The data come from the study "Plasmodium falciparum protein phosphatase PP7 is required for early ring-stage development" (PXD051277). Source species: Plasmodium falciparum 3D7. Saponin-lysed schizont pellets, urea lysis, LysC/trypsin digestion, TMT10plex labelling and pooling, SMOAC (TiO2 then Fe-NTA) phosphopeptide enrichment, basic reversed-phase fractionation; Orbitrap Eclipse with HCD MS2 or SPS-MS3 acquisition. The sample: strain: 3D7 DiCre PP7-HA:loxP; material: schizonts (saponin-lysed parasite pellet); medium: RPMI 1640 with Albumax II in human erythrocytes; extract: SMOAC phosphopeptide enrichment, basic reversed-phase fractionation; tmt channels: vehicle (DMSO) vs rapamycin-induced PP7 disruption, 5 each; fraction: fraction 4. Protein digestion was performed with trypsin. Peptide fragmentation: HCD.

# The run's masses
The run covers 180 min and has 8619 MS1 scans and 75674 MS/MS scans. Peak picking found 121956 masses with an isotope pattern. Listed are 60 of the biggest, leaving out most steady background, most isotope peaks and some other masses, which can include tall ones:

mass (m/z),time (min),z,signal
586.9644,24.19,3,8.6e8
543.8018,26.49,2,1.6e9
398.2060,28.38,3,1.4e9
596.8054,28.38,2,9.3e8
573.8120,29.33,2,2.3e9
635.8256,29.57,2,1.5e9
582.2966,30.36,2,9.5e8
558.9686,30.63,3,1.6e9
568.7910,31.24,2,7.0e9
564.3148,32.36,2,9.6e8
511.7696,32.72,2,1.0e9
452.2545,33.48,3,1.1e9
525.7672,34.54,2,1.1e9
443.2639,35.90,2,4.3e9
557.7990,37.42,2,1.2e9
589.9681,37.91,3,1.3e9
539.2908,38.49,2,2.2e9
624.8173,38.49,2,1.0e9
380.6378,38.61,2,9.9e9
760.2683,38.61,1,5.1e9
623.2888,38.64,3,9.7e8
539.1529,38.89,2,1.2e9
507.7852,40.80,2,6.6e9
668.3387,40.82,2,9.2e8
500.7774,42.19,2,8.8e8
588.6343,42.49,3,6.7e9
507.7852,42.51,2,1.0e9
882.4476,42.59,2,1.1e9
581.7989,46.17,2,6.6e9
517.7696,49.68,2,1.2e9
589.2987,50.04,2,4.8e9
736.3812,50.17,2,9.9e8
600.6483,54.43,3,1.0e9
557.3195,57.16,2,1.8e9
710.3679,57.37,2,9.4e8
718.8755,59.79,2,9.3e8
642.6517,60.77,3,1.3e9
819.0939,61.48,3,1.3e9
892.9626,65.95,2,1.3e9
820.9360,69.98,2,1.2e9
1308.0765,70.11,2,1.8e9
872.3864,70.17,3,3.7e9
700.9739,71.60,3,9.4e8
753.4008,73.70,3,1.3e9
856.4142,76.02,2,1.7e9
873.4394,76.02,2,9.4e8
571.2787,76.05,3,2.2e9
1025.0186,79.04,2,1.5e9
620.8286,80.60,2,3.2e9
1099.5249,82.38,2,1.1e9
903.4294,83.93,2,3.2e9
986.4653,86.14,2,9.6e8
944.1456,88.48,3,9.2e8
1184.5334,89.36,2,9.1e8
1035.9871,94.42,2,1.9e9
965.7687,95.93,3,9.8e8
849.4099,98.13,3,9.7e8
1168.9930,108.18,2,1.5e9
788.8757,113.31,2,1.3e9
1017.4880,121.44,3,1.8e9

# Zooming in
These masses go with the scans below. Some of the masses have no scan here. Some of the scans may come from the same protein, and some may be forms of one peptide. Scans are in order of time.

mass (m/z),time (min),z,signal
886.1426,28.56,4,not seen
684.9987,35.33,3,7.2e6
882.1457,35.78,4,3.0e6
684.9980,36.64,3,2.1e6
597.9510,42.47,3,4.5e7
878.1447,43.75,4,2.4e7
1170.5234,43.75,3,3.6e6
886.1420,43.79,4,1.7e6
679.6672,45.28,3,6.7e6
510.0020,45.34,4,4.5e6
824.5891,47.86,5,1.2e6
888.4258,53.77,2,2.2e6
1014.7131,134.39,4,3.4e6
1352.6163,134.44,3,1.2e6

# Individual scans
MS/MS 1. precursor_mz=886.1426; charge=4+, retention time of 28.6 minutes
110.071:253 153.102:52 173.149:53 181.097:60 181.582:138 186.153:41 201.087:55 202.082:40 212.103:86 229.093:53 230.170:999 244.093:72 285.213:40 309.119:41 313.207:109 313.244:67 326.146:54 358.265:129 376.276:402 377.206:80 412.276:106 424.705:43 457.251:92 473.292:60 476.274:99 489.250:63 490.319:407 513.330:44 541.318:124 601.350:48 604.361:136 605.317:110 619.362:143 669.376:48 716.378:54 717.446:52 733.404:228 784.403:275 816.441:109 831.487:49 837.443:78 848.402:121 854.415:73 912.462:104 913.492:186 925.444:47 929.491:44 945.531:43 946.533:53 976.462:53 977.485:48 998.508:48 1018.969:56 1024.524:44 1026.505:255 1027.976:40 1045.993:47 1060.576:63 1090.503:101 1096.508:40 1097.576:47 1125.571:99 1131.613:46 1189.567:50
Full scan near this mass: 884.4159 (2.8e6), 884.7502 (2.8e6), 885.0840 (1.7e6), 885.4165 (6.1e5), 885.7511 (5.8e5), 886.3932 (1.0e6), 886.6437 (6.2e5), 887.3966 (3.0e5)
Call: [TMT6plex]-M[Oxidation]VEQDAGNVHS[Phospho]NNRDQNSNEPM[Oxidation]NENK[TMT6plex] - 50%; or [TMT6plex]-M[Oxidation]VEQDAGNVHSNNRDQNS[Phospho]NEPM[Oxidation]NENK[TMT6plex] - 35%
From: Uncharacterized protein (PF3D7_1014900, Q8IJP6)
What each peak is (best match): 110.071 imm H, 230.170 intact tag, 244.093 int. DAG, 358.265 y(1)-H2O, 376.276 y(1), 377.206 b(1), 412.276 b(2)-CH4SO, 457.251 y(6)-CH4SO++, 473.292 y(2)-NH3, 476.274 b(2), 489.250 y(6)++, 490.319 y(2), 541.318 b(3)-CH4SO, 601.350 y(3)-H2O, 605.317 b(3), 619.362 y(3), 669.376 b(4)-CH4SO, 716.378 y(4)-NH3, 733.404 y(4), 784.403 b(5)-CH4SO, 816.441 y(5)-CH4SO, 848.402 b(5), 912.462 b(7)-CH4SO, 913.492 y(6)-CH4SO, 976.462 b(7), 977.485 y(6), 1026.505 b(8)-CH4SO, 1090.503 b(8), 1125.571 b(9)-CH4SO, 1189.567 b(9)

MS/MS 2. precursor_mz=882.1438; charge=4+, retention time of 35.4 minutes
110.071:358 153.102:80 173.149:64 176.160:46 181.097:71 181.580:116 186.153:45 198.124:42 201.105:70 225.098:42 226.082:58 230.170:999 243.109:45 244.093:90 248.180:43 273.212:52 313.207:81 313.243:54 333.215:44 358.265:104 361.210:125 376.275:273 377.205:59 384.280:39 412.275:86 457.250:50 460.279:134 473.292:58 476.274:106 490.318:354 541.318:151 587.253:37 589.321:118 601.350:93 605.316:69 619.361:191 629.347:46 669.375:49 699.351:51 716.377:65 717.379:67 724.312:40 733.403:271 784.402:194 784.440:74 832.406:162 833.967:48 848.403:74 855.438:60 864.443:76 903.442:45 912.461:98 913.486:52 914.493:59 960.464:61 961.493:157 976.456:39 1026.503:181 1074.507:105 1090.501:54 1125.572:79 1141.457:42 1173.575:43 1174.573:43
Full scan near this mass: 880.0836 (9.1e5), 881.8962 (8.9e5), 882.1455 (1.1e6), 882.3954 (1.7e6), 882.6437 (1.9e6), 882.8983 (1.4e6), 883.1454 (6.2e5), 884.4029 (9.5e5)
Call: [TMT6plex]-MVEQDAGNVHS[Phospho]NNRDQNSNEPM[Oxidation]NENK[TMT6plex] - 45%; or [TMT6plex]-MVEQDAGNVHSNNRDQNS[Phospho]NEPM[Oxidation]NENK[TMT6plex] - 30%; or [TMT6plex]-MVEQDAGNVH[Oxidation]SNNRDQNS[Phospho]NEPMNENK[TMT6plex] - 20%
From: Uncharacterized protein (PF3D7_1014900, Q8IJP6)
What each peak is (best match): 110.071 imm H, 230.170 intact tag, 243.109 int. AGN, 244.093 int. DAG, 333.215 a(1), 358.265 y(1)-H2O, 361.210 b(1), 376.275 y(1), 460.279 b(2), 473.292 y(2)-NH3, 490.318 y(2), 589.321 b(3), 601.350 y(3)-H2O, 619.361 y(3), 716.377 y(4)-NH3, 717.379 b(4), 733.403 y(4), 832.406 b(5), 903.442 b(6), 960.464 b(7), 1074.507 b(8), 1173.575 b(9), 1174.573 b(9) isotope

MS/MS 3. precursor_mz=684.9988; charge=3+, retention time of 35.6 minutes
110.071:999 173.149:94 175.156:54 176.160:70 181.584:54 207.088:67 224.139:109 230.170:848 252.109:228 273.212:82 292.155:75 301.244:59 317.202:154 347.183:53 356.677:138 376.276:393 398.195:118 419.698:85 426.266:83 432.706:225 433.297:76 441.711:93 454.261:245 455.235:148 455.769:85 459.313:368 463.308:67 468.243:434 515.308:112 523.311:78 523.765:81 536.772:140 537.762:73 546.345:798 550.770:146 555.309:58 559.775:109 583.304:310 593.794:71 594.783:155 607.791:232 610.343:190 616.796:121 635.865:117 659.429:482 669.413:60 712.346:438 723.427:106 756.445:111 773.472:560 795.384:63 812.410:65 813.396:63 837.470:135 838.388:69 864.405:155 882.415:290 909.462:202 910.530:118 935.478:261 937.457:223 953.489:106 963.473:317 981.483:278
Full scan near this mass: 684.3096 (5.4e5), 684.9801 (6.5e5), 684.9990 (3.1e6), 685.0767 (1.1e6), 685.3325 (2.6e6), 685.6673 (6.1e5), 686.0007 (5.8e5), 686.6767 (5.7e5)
Call: [TMT6plex]-SHEETS[Phospho]VHNLSM[Oxidation]K[TMT6plex] - 80%; or [TMT6plex]-SHEET[Phospho]SVHNLSM[Oxidation]K[TMT6plex] - 20%
From: Uncharacterized protein (PF3D7_1014900, Q8IJP6)
What each peak is (best match): 110.071 imm H, 230.170 intact tag, 292.155 b(3)++, 317.202 b(1), 356.677 b(4)++, 376.276 y(1), 398.195 b(5)-H2O++, 426.266 a(2), 441.711 b(6)-H3PO4++, 454.261 b(2), 459.313 y(2)-CH4SO, 523.311 y(2), 546.345 y(3)-CH4SO, 555.309 a(3), 559.775 b(8)-H3PO4++, 583.304 b(3), 610.343 y(3), 616.796 b(9)-H3PO4++, 659.429 y(4)-CH4SO, 712.346 b(4), 723.427 y(4), 773.472 y(5)-CH4SO, 795.384 b(5)-H2O, 813.396 b(5), 837.470 y(5), 882.415 b(6)-H3PO4, 910.530 y(6)-CH4SO, 981.483 b(7)-H3PO4

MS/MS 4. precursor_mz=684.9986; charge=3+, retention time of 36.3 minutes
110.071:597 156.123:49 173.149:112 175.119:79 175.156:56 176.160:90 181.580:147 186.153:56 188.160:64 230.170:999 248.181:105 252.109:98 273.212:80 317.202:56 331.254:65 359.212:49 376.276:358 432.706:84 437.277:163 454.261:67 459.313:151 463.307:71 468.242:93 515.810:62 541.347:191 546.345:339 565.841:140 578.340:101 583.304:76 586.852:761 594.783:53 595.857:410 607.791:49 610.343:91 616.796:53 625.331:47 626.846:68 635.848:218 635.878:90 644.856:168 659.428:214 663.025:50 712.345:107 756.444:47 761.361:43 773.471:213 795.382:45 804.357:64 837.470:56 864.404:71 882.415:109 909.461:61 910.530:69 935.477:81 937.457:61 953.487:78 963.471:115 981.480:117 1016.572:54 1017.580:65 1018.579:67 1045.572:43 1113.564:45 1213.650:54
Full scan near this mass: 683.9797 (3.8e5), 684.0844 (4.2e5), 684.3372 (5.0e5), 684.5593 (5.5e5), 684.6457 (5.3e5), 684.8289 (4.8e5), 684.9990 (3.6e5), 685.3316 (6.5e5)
Call: [TMT6plex]-SHEET[Phospho]SVHNLSM[Oxidation]K[TMT6plex] - 55%; or [TMT6plex]-SHEETS[Phospho]VHNLSM[Oxidation]K[TMT6plex] - 45%
From: Uncharacterized protein (PF3D7_1014900, Q8IJP6)
What each peak is (best match): 110.071 imm H, 230.170 intact tag, 317.202 b(1), 376.276 y(1), 454.261 b(2), 459.313 y(2)-CH4SO, 546.345 y(3)-CH4SO, 583.304 b(3), 610.343 y(3), 616.796 b(9)-H3PO4++, 659.428 y(4)-CH4SO, 712.345 b(4), 773.471 y(5)-CH4SO, 795.382 b(5)-H3PO4, 837.470 y(5), 882.415 b(6)-H3PO4, 910.530 y(6)-CH4SO, 981.480 b(7)-H3PO4

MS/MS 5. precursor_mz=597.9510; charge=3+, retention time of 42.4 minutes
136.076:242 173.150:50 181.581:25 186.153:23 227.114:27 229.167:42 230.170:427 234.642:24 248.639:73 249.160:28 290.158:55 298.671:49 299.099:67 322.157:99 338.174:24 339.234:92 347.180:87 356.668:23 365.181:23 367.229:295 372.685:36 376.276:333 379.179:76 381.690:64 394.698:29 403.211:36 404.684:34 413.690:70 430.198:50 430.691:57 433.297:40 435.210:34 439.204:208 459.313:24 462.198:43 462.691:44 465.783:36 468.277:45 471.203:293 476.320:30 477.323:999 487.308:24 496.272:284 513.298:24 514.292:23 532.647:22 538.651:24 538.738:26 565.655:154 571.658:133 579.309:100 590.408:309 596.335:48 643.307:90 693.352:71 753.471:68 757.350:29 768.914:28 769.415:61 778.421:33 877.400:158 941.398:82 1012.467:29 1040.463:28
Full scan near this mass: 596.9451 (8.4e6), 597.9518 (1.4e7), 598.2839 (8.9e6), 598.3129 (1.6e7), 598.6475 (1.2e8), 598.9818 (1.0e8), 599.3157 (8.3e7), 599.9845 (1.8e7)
Call: [TMT6plex]-HEM[Oxidation]NS[Phospho]DYITK[TMT6plex] - 99%
From: Uncharacterized protein (PF3D7_1014900, Q8IJP6)
What each peak is: 136.076 imm Y, 230.170 intact tag, 248.639 b(2)++, 322.157 b(3)++, 339.234 a(1), 367.229 b(1), 376.276 y(1), 379.179 b(4)++, 413.690 b(5)-H3PO4++, 459.313 y(2)-H2O, 468.277 a(2), 471.203 b(6)-H3PO4++, 477.323 y(2), 496.272 b(2), 579.309 b(3)-CH4SO, 590.408 y(3), 643.307 b(3), 693.352 b(4)-CH4SO, 753.471 y(4), 757.350 b(4), 941.398 b(6)-H3PO4

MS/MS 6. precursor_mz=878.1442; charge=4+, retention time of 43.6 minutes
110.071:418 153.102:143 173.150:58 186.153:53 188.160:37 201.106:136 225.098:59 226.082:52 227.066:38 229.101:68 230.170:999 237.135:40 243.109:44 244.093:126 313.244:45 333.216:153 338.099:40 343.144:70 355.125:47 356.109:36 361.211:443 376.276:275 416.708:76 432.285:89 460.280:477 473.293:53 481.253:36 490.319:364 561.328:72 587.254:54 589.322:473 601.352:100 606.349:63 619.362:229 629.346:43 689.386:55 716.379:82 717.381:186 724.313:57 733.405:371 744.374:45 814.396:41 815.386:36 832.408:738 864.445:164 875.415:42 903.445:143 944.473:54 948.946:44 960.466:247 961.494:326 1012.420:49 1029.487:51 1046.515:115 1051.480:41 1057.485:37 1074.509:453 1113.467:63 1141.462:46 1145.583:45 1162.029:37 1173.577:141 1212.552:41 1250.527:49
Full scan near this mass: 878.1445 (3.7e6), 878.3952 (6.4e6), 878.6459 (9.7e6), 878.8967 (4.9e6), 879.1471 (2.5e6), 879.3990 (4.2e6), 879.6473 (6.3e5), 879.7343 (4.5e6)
Call: [TMT6plex]-MVEQDAGNVHSNNRDQNS[Phospho]NEPMNENK[TMT6plex] - 90%; or [TMT6plex]-MVEQDAGNVHS[Phospho]NNRDQNSNEPMNENK[TMT6plex] - 10%
From: Uncharacterized protein (PF3D7_1014900, Q8IJP6)
What each peak is (best match): 110.071 imm H, 201.106 int. PM-CO, 225.098 int. HS, 229.101 int. PM, 230.170 intact tag, 237.135 int. VH, 243.109 int. QN, 244.093 int. QD, 333.216 a(1), 343.144 int. PMN, 361.211 b(1), 376.276 y(1), 432.285 a(2), 460.280 b(2), 473.293 y(2)-NH3, 481.253 y(6)++, 490.319 y(2), 561.328 a(3), 589.322 b(3), 601.352 y(3)-H2O, 619.362 y(3), 689.386 a(4), 716.379 y(4)-NH3, 717.381 b(4), 733.405 y(4), 814.396 b(5)-H2O, 815.386 b(5)-NH3, 832.408 b(5), 864.445 y(5), 903.445 b(6), 944.473 y(6)-NH3, 948.946 b(15)++, 960.466 b(7), 961.494 y(6), 1046.515 a(8), 1051.480 y(16)-H3PO4++, 1057.485 b(8)-NH3, 1074.509 b(8), 1145.583 a(9), 1173.577 b(9)

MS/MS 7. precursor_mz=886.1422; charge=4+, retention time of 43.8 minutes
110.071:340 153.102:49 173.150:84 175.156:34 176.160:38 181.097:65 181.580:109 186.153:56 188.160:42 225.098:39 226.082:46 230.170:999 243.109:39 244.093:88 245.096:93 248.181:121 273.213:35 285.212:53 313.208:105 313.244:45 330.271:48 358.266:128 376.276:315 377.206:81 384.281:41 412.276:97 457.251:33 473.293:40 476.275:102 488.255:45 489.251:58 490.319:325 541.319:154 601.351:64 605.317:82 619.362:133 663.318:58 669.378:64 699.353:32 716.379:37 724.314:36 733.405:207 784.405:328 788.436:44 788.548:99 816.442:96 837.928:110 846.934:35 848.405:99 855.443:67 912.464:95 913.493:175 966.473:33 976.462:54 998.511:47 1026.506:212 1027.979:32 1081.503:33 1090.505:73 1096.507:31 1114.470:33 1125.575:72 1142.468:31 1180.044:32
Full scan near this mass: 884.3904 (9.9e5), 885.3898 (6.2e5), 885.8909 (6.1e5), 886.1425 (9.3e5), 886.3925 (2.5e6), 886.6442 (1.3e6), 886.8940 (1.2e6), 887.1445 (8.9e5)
Call: [TMT6plex]-M[Oxidation]VEQDAGNVHSNNRDQNS[Phospho]NEPM[Oxidation]NENK[TMT6plex] - 45%; or [TMT6plex]-M[Oxidation]VEQDAGNVHS[Phospho]NNRDQNSNEPM[Oxidation]NENK[TMT6plex] - 45%
From: Uncharacterized protein (PF3D7_1014900, Q8IJP6)
What each peak is (best match): 110.071 imm H, 230.170 intact tag, 243.109 int. AGN, 244.093 int. DAG, 358.266 y(1)-H2O, 376.276 y(1), 377.206 b(1), 412.276 b(2)-CH4SO, 457.251 y(6)-CH4SO++, 473.293 y(2)-NH3, 476.275 b(2), 489.251 y(6)++, 490.319 y(2), 541.319 b(3)-CH4SO, 601.351 y(3)-H2O, 605.317 b(3), 619.362 y(3), 669.378 b(4)-CH4SO, 716.379 y(4)-NH3, 733.405 y(4), 784.405 b(5)-CH4SO, 816.442 y(5)-CH4SO, 848.405 b(5), 855.443 b(6)-CH4SO, 912.464 b(7)-CH4SO, 913.493 y(6)-CH4SO, 976.462 b(7), 1026.506 b(8)-CH4SO, 1090.505 b(8), 1125.575 b(9)-CH4SO

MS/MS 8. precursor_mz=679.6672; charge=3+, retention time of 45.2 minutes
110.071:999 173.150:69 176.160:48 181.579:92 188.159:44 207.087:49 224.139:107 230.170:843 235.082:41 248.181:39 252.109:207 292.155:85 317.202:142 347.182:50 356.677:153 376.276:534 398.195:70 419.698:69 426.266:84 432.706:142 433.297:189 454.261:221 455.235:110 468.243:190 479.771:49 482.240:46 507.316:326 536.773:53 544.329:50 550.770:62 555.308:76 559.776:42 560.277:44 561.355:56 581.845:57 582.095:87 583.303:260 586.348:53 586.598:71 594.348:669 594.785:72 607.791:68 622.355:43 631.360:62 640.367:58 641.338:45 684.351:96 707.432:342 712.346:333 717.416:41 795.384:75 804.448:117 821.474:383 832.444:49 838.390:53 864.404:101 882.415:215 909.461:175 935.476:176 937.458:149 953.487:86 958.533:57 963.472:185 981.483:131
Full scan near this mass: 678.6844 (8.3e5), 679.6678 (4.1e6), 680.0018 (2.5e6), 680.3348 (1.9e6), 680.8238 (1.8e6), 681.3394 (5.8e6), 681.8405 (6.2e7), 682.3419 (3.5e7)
Call: [TMT6plex]-SHEET[Phospho]SVHNLSMK[TMT6plex] - 85%; or [TMT6plex]-SHEETS[Phospho]VHNLSMK[TMT6plex] - 10%
From: Uncharacterized protein (PF3D7_1014900, Q8IJP6)
What each peak is (best match): 110.071 imm H, 230.170 intact tag, 252.109 int. HN, 292.155 b(3)++, 317.202 b(1), 356.677 b(4)++, 376.276 y(1), 398.195 b(5)-H3PO4++, 426.266 a(2), 454.261 b(2), 479.771 y(6)++, 507.316 y(2), 555.308 a(3), 559.776 b(8)-H3PO4++, 560.277 b(8)-H3PO4++ isotope, 583.303 b(3), 594.348 y(3), 684.351 a(4), 707.432 y(4), 712.346 b(4), 795.384 b(5)-H3PO4, 804.448 y(5)-NH3, 821.474 y(5), 882.415 b(6)-H3PO4, 958.533 y(6), 981.483 b(7)-H3PO4

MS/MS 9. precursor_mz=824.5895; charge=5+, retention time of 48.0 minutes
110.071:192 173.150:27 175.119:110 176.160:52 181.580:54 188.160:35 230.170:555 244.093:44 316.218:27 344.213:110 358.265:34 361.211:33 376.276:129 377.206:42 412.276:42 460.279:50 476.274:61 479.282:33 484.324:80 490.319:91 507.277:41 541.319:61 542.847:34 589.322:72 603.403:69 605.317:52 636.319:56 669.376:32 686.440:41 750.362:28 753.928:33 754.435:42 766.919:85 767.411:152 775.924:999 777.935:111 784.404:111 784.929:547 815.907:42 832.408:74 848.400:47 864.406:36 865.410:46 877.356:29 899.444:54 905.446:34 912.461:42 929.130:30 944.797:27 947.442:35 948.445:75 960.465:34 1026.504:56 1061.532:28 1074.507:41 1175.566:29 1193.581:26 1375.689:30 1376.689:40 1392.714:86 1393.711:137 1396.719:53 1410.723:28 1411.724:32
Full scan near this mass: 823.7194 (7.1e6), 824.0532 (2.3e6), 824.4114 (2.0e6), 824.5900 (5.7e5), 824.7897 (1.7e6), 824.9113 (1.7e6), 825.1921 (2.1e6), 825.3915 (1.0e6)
Compared with scan 6, this peptide measures about 609.36 Da heavier. Recurring here: that scan's b(1), b(2), b(3), b(5), b(7) and b(8).
Call: [TMT6plex]-MVEQDAGNVHSNNRDQNS[Phospho]NEPM[Oxidation]NENK[TMT6plex]QPIVR - 60%; or [TMT6plex]-M[Oxidation]VEQDAGNVHSNNRDQNS[Phospho]NEPMNENK[TMT6plex]QPIVR - 15%; or [TMT6plex]-M[Oxidation]VEQDAGNVHS[Phospho]NNRDQNSNEPMNENK[TMT6plex]QPIVR - 10%
From: Uncharacterized protein (PF3D7_1014900, Q8IJP6)
What each peak is (best match): 110.071 imm H, 175.119 y(1), 230.170 intact tag, 361.211 b(1), 460.279 b(2), 484.324 y(4), 589.322 b(3), 605.317 y(13)+++, 832.408 b(5), 960.465 b(7), 1074.507 b(8)

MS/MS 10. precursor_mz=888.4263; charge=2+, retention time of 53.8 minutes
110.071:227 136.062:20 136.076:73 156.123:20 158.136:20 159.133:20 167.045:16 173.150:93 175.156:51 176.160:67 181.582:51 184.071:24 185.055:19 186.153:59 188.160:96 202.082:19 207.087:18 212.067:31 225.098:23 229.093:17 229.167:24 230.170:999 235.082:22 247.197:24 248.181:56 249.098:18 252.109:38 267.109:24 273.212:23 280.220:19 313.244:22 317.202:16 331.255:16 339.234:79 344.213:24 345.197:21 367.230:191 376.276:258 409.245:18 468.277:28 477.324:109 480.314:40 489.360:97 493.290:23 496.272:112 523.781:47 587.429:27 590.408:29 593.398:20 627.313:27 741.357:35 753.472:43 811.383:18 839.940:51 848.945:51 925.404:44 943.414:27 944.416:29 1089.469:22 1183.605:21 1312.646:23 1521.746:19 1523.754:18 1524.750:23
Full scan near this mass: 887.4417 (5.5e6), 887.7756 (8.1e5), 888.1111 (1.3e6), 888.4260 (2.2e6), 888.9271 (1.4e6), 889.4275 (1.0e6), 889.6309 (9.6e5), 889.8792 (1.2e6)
Against scan 5, the neutral mass is about 15.99 Da lighter. The peaks in common include scan 5's b(1), b(2), y(1), y(2), y(3) and y(4). Moved by the same mass: that scan's b(3) to 627.313, b(4) to 741.357.
Call: [TMT6plex]-HEMNS[Phospho]DYITK[TMT6plex] - 80%; or [TMT6plex]-HEMNSDY[Phospho]ITK[TMT6plex] - 20%
From: Uncharacterized protein (PF3D7_1014900, Q8IJP6)
What each peak is (best match): 110.071 imm H, 136.076 imm Y, 230.170 intact tag, 339.234 a(1), 367.230 b(1), 376.276 y(1), 468.277 a(2), 477.324 y(2), 496.272 b(2), 590.408 y(3), 627.313 b(3), 741.357 b(4), 753.472 y(4), 925.404 b(6)-H3PO4

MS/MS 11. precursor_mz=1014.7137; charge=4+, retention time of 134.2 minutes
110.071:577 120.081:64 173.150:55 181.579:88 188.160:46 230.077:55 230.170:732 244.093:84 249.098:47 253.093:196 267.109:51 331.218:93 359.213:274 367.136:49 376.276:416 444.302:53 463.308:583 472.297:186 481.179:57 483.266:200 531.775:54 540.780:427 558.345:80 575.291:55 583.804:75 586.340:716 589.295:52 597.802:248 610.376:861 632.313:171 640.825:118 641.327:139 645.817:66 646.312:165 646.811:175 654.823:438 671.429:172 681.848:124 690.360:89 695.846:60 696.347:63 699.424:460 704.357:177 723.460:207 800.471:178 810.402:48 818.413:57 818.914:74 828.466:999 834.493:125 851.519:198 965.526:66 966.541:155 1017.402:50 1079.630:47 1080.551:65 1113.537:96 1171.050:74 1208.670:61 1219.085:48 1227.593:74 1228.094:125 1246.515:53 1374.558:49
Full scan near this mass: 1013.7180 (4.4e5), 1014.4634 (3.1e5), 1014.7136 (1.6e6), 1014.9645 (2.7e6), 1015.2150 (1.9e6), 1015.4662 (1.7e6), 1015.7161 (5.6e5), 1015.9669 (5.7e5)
Call: [TMT6plex]-ELNLEHDNNVLDEYNS[Phospho]RNS[Phospho]SDEIDQIFSK[TMT6plex] - 25%; or [TMT6plex]-ELNLEHDNNVLDEYNS[Phospho]RNSS[Phospho]DEIDQIFSK[TMT6plex] - 25%; or [TMT6plex]-ELNLEHDNNVLDEYNSRNS[Phospho]S[Phospho]DEIDQIFSK[TMT6plex] - 20%; or [TMT6plex]-ELNLEHDNNVLDEY[Phospho]NS[Phospho]RNSSDEIDQIFSK[TMT6plex] - 10%; or something else - 20%
From: Uncharacterized protein (PF3D7_1014900, Q8IJP6), if the peptide is right
What each peak is (best match): 110.071 imm H, 120.081 imm F, 230.077 int. DN, 230.170 intact tag, 244.093 int. DQ, 249.098 int. EH-H2O, 253.093 int. HD, 267.109 int. EH, 331.218 a(1), 359.213 b(1), 367.136 int. HDN, 376.276 y(1), 444.302 a(2), 463.308 y(2), 472.297 b(2), 481.179 int. HDNN, 483.266 b(6)++, 531.775 b(7)-H2O++, 540.780 b(7)++, 558.345 a(3), 586.340 b(3), 597.802 b(8)++, 610.376 y(3), 645.817 b(9)-H2O++, 646.312 b(9)-NH3++, 646.811 b(9)-NH3++ isotope, 654.823 b(9)++, 671.429 a(4), 695.846 b(10)-NH3++, 696.347 b(10)-NH3++ isotope, 699.424 b(4), 704.357 b(10)++, 723.460 y(4), 800.471 a(5), 818.413 b(12)++, 818.914 b(12)++ isotope, 828.466 b(5), 834.493 y(5)-NH3, 851.519 y(5), 965.526 b(6), 966.541 y(6), 1079.630 y(7), 1080.551 b(7), 1208.670 y(8)

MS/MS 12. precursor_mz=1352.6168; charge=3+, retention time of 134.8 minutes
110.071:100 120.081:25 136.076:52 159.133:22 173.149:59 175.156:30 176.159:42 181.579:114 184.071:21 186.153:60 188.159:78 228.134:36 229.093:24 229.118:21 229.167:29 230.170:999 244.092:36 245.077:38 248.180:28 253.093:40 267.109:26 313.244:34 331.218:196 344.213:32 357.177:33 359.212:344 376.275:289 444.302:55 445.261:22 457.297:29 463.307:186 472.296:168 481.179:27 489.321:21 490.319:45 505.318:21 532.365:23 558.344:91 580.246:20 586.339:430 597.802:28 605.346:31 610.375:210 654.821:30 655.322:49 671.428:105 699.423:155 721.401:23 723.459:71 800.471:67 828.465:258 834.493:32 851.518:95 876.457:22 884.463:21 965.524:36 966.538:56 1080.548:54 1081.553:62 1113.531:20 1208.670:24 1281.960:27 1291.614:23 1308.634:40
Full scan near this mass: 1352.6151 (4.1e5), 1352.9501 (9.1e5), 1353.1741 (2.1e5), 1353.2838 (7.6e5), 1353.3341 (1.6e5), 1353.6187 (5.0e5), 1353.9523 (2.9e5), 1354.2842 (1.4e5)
Call: [TMT6plex]-ELNLEHDNNVLDEYNSRNS[Phospho]S[Phospho]DEIDQIFSK[TMT6plex] - 20%; or [TMT6plex]-ELNLEHDNNVLDEYNS[Phospho]RNS[Phospho]SDEIDQIFSK[TMT6plex] - 20%; or [TMT6plex]-ELNLEHDNNVLDEYNS[Phospho]RNSS[Phospho]DEIDQIFSK[TMT6plex] - 20%; or [TMT6plex]-ELNLEHDNNVLDEY[Phospho]NS[Phospho]RNSSDEIDQIFSK[TMT6plex] - 15%; or something else - 25%
From: Uncharacterized protein (PF3D7_1014900, Q8IJP6), if the peptide is right
What each peak is (best match): 110.071 imm H, 120.081 imm F, 136.076 imm Y, 228.134 int. LN, 229.093 int. NN, 229.118 int. LD, 230.170 intact tag, 244.092 int. DQ, 245.077 int. DE, 253.093 int. HD, 267.109 int. EH, 331.218 a(1), 357.177 int. NLE, 359.212 b(1), 376.275 y(1), 444.302 a(2), 463.307 y(2), 472.296 b(2), 481.179 int. HDNN, 558.344 a(3), 586.339 b(3), 597.802 b(8)++, 610.375 y(3), 654.821 b(9)++, 671.428 a(4), 699.423 b(4), 723.459 y(4), 800.471 a(5), 828.465 b(5), 834.493 y(5)-NH3, 851.518 y(5), 965.524 b(6), 966.538 y(6), 1080.548 b(7), 1081.553 b(7) isotope, 1208.670 y(8), 1291.614 b(9)-NH3, 1308.634 b(9)

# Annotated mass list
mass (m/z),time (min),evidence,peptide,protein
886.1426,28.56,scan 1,[TMT6plex]-M[Oxidation]VEQDAGNVHS[Phospho]NNRDQNSNEPM[Oxidation]NENK[TMT6plex] (site uncertain),Uncharacterized protein (Q8IJP6)
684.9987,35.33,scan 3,[TMT6plex]-SHEETS[Phospho]VHNLSM[Oxidation]K[TMT6plex] (site uncertain),Uncharacterized protein (Q8IJP6)
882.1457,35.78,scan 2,[TMT6plex]-MVEQDAGNVHS[Phospho]NNRDQNSNEPM[Oxidation]NENK[TMT6plex] (site uncertain),Uncharacterized protein (Q8IJP6)
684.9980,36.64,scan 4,[TMT6plex]-SHEET[Phospho]SVHNLSM[Oxidation]K[TMT6plex] (site uncertain),Uncharacterized protein (Q8IJP6)
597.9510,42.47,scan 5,[TMT6plex]-HEM[Oxidation]NS[Phospho]DYITK[TMT6plex],Uncharacterized protein (Q8IJP6)
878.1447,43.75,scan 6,[TMT6plex]-MVEQDAGNVHSNNRDQNS[Phospho]NEPMNENK[TMT6plex] (site uncertain),Uncharacterized protein (Q8IJP6)
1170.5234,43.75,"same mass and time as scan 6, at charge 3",[TMT6plex]-MVEQDAGNVHSNNRDQNS[Phospho]NEPMNENK[TMT6plex] (site uncertain),Uncharacterized protein (Q8IJP6)
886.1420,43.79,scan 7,[TMT6plex]-M[Oxidation]VEQDAGNVHSNNRDQNS[Phospho]NEPM[Oxidation]NENK[TMT6plex] (site uncertain),Uncharacterized protein (Q8IJP6)
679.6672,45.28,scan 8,[TMT6plex]-SHEET[Phospho]SVHNLSMK[TMT6plex] (site uncertain),Uncharacterized protein (Q8IJP6)
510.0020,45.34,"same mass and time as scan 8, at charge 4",[TMT6plex]-SHEET[Phospho]SVHNLSMK[TMT6plex] (site uncertain),Uncharacterized protein (Q8IJP6)
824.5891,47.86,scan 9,[TMT6plex]-MVEQDAGNVHSNNRDQNS[Phospho]NEPM[Oxidation]NENK[TMT6plex]QPIVR (site uncertain),Uncharacterized protein (Q8IJP6)
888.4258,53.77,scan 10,[TMT6plex]-HEMNS[Phospho]DYITK[TMT6plex] (site uncertain),Uncharacterized protein (Q8IJP6)
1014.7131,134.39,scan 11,[TMT6plex]-ELNLEHDNNVLDEYNS[Phospho]RNS[Phospho]SDEIDQIFSK[TMT6plex] (only a guess),"Uncharacterized protein (Q8IJP6), if the peptide is right"
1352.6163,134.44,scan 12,[TMT6plex]-ELNLEHDNNVLDEYNSRNS[Phospho]S[Phospho]DEIDQIFSK[TMT6plex] (only a guess),"Uncharacterized protein (Q8IJP6), if the peptide is right"

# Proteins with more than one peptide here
- Scans 1, 2, 3, 4, 5, 6, 7, 8, 9 and 10: 4 peptides of Uncharacterized protein (PF3D7_1014900, Q8IJP6). These scans cover residues 132-144, 281-311 and 372-381 of its 2279 residues. Scans 11 and 12 may belong here too.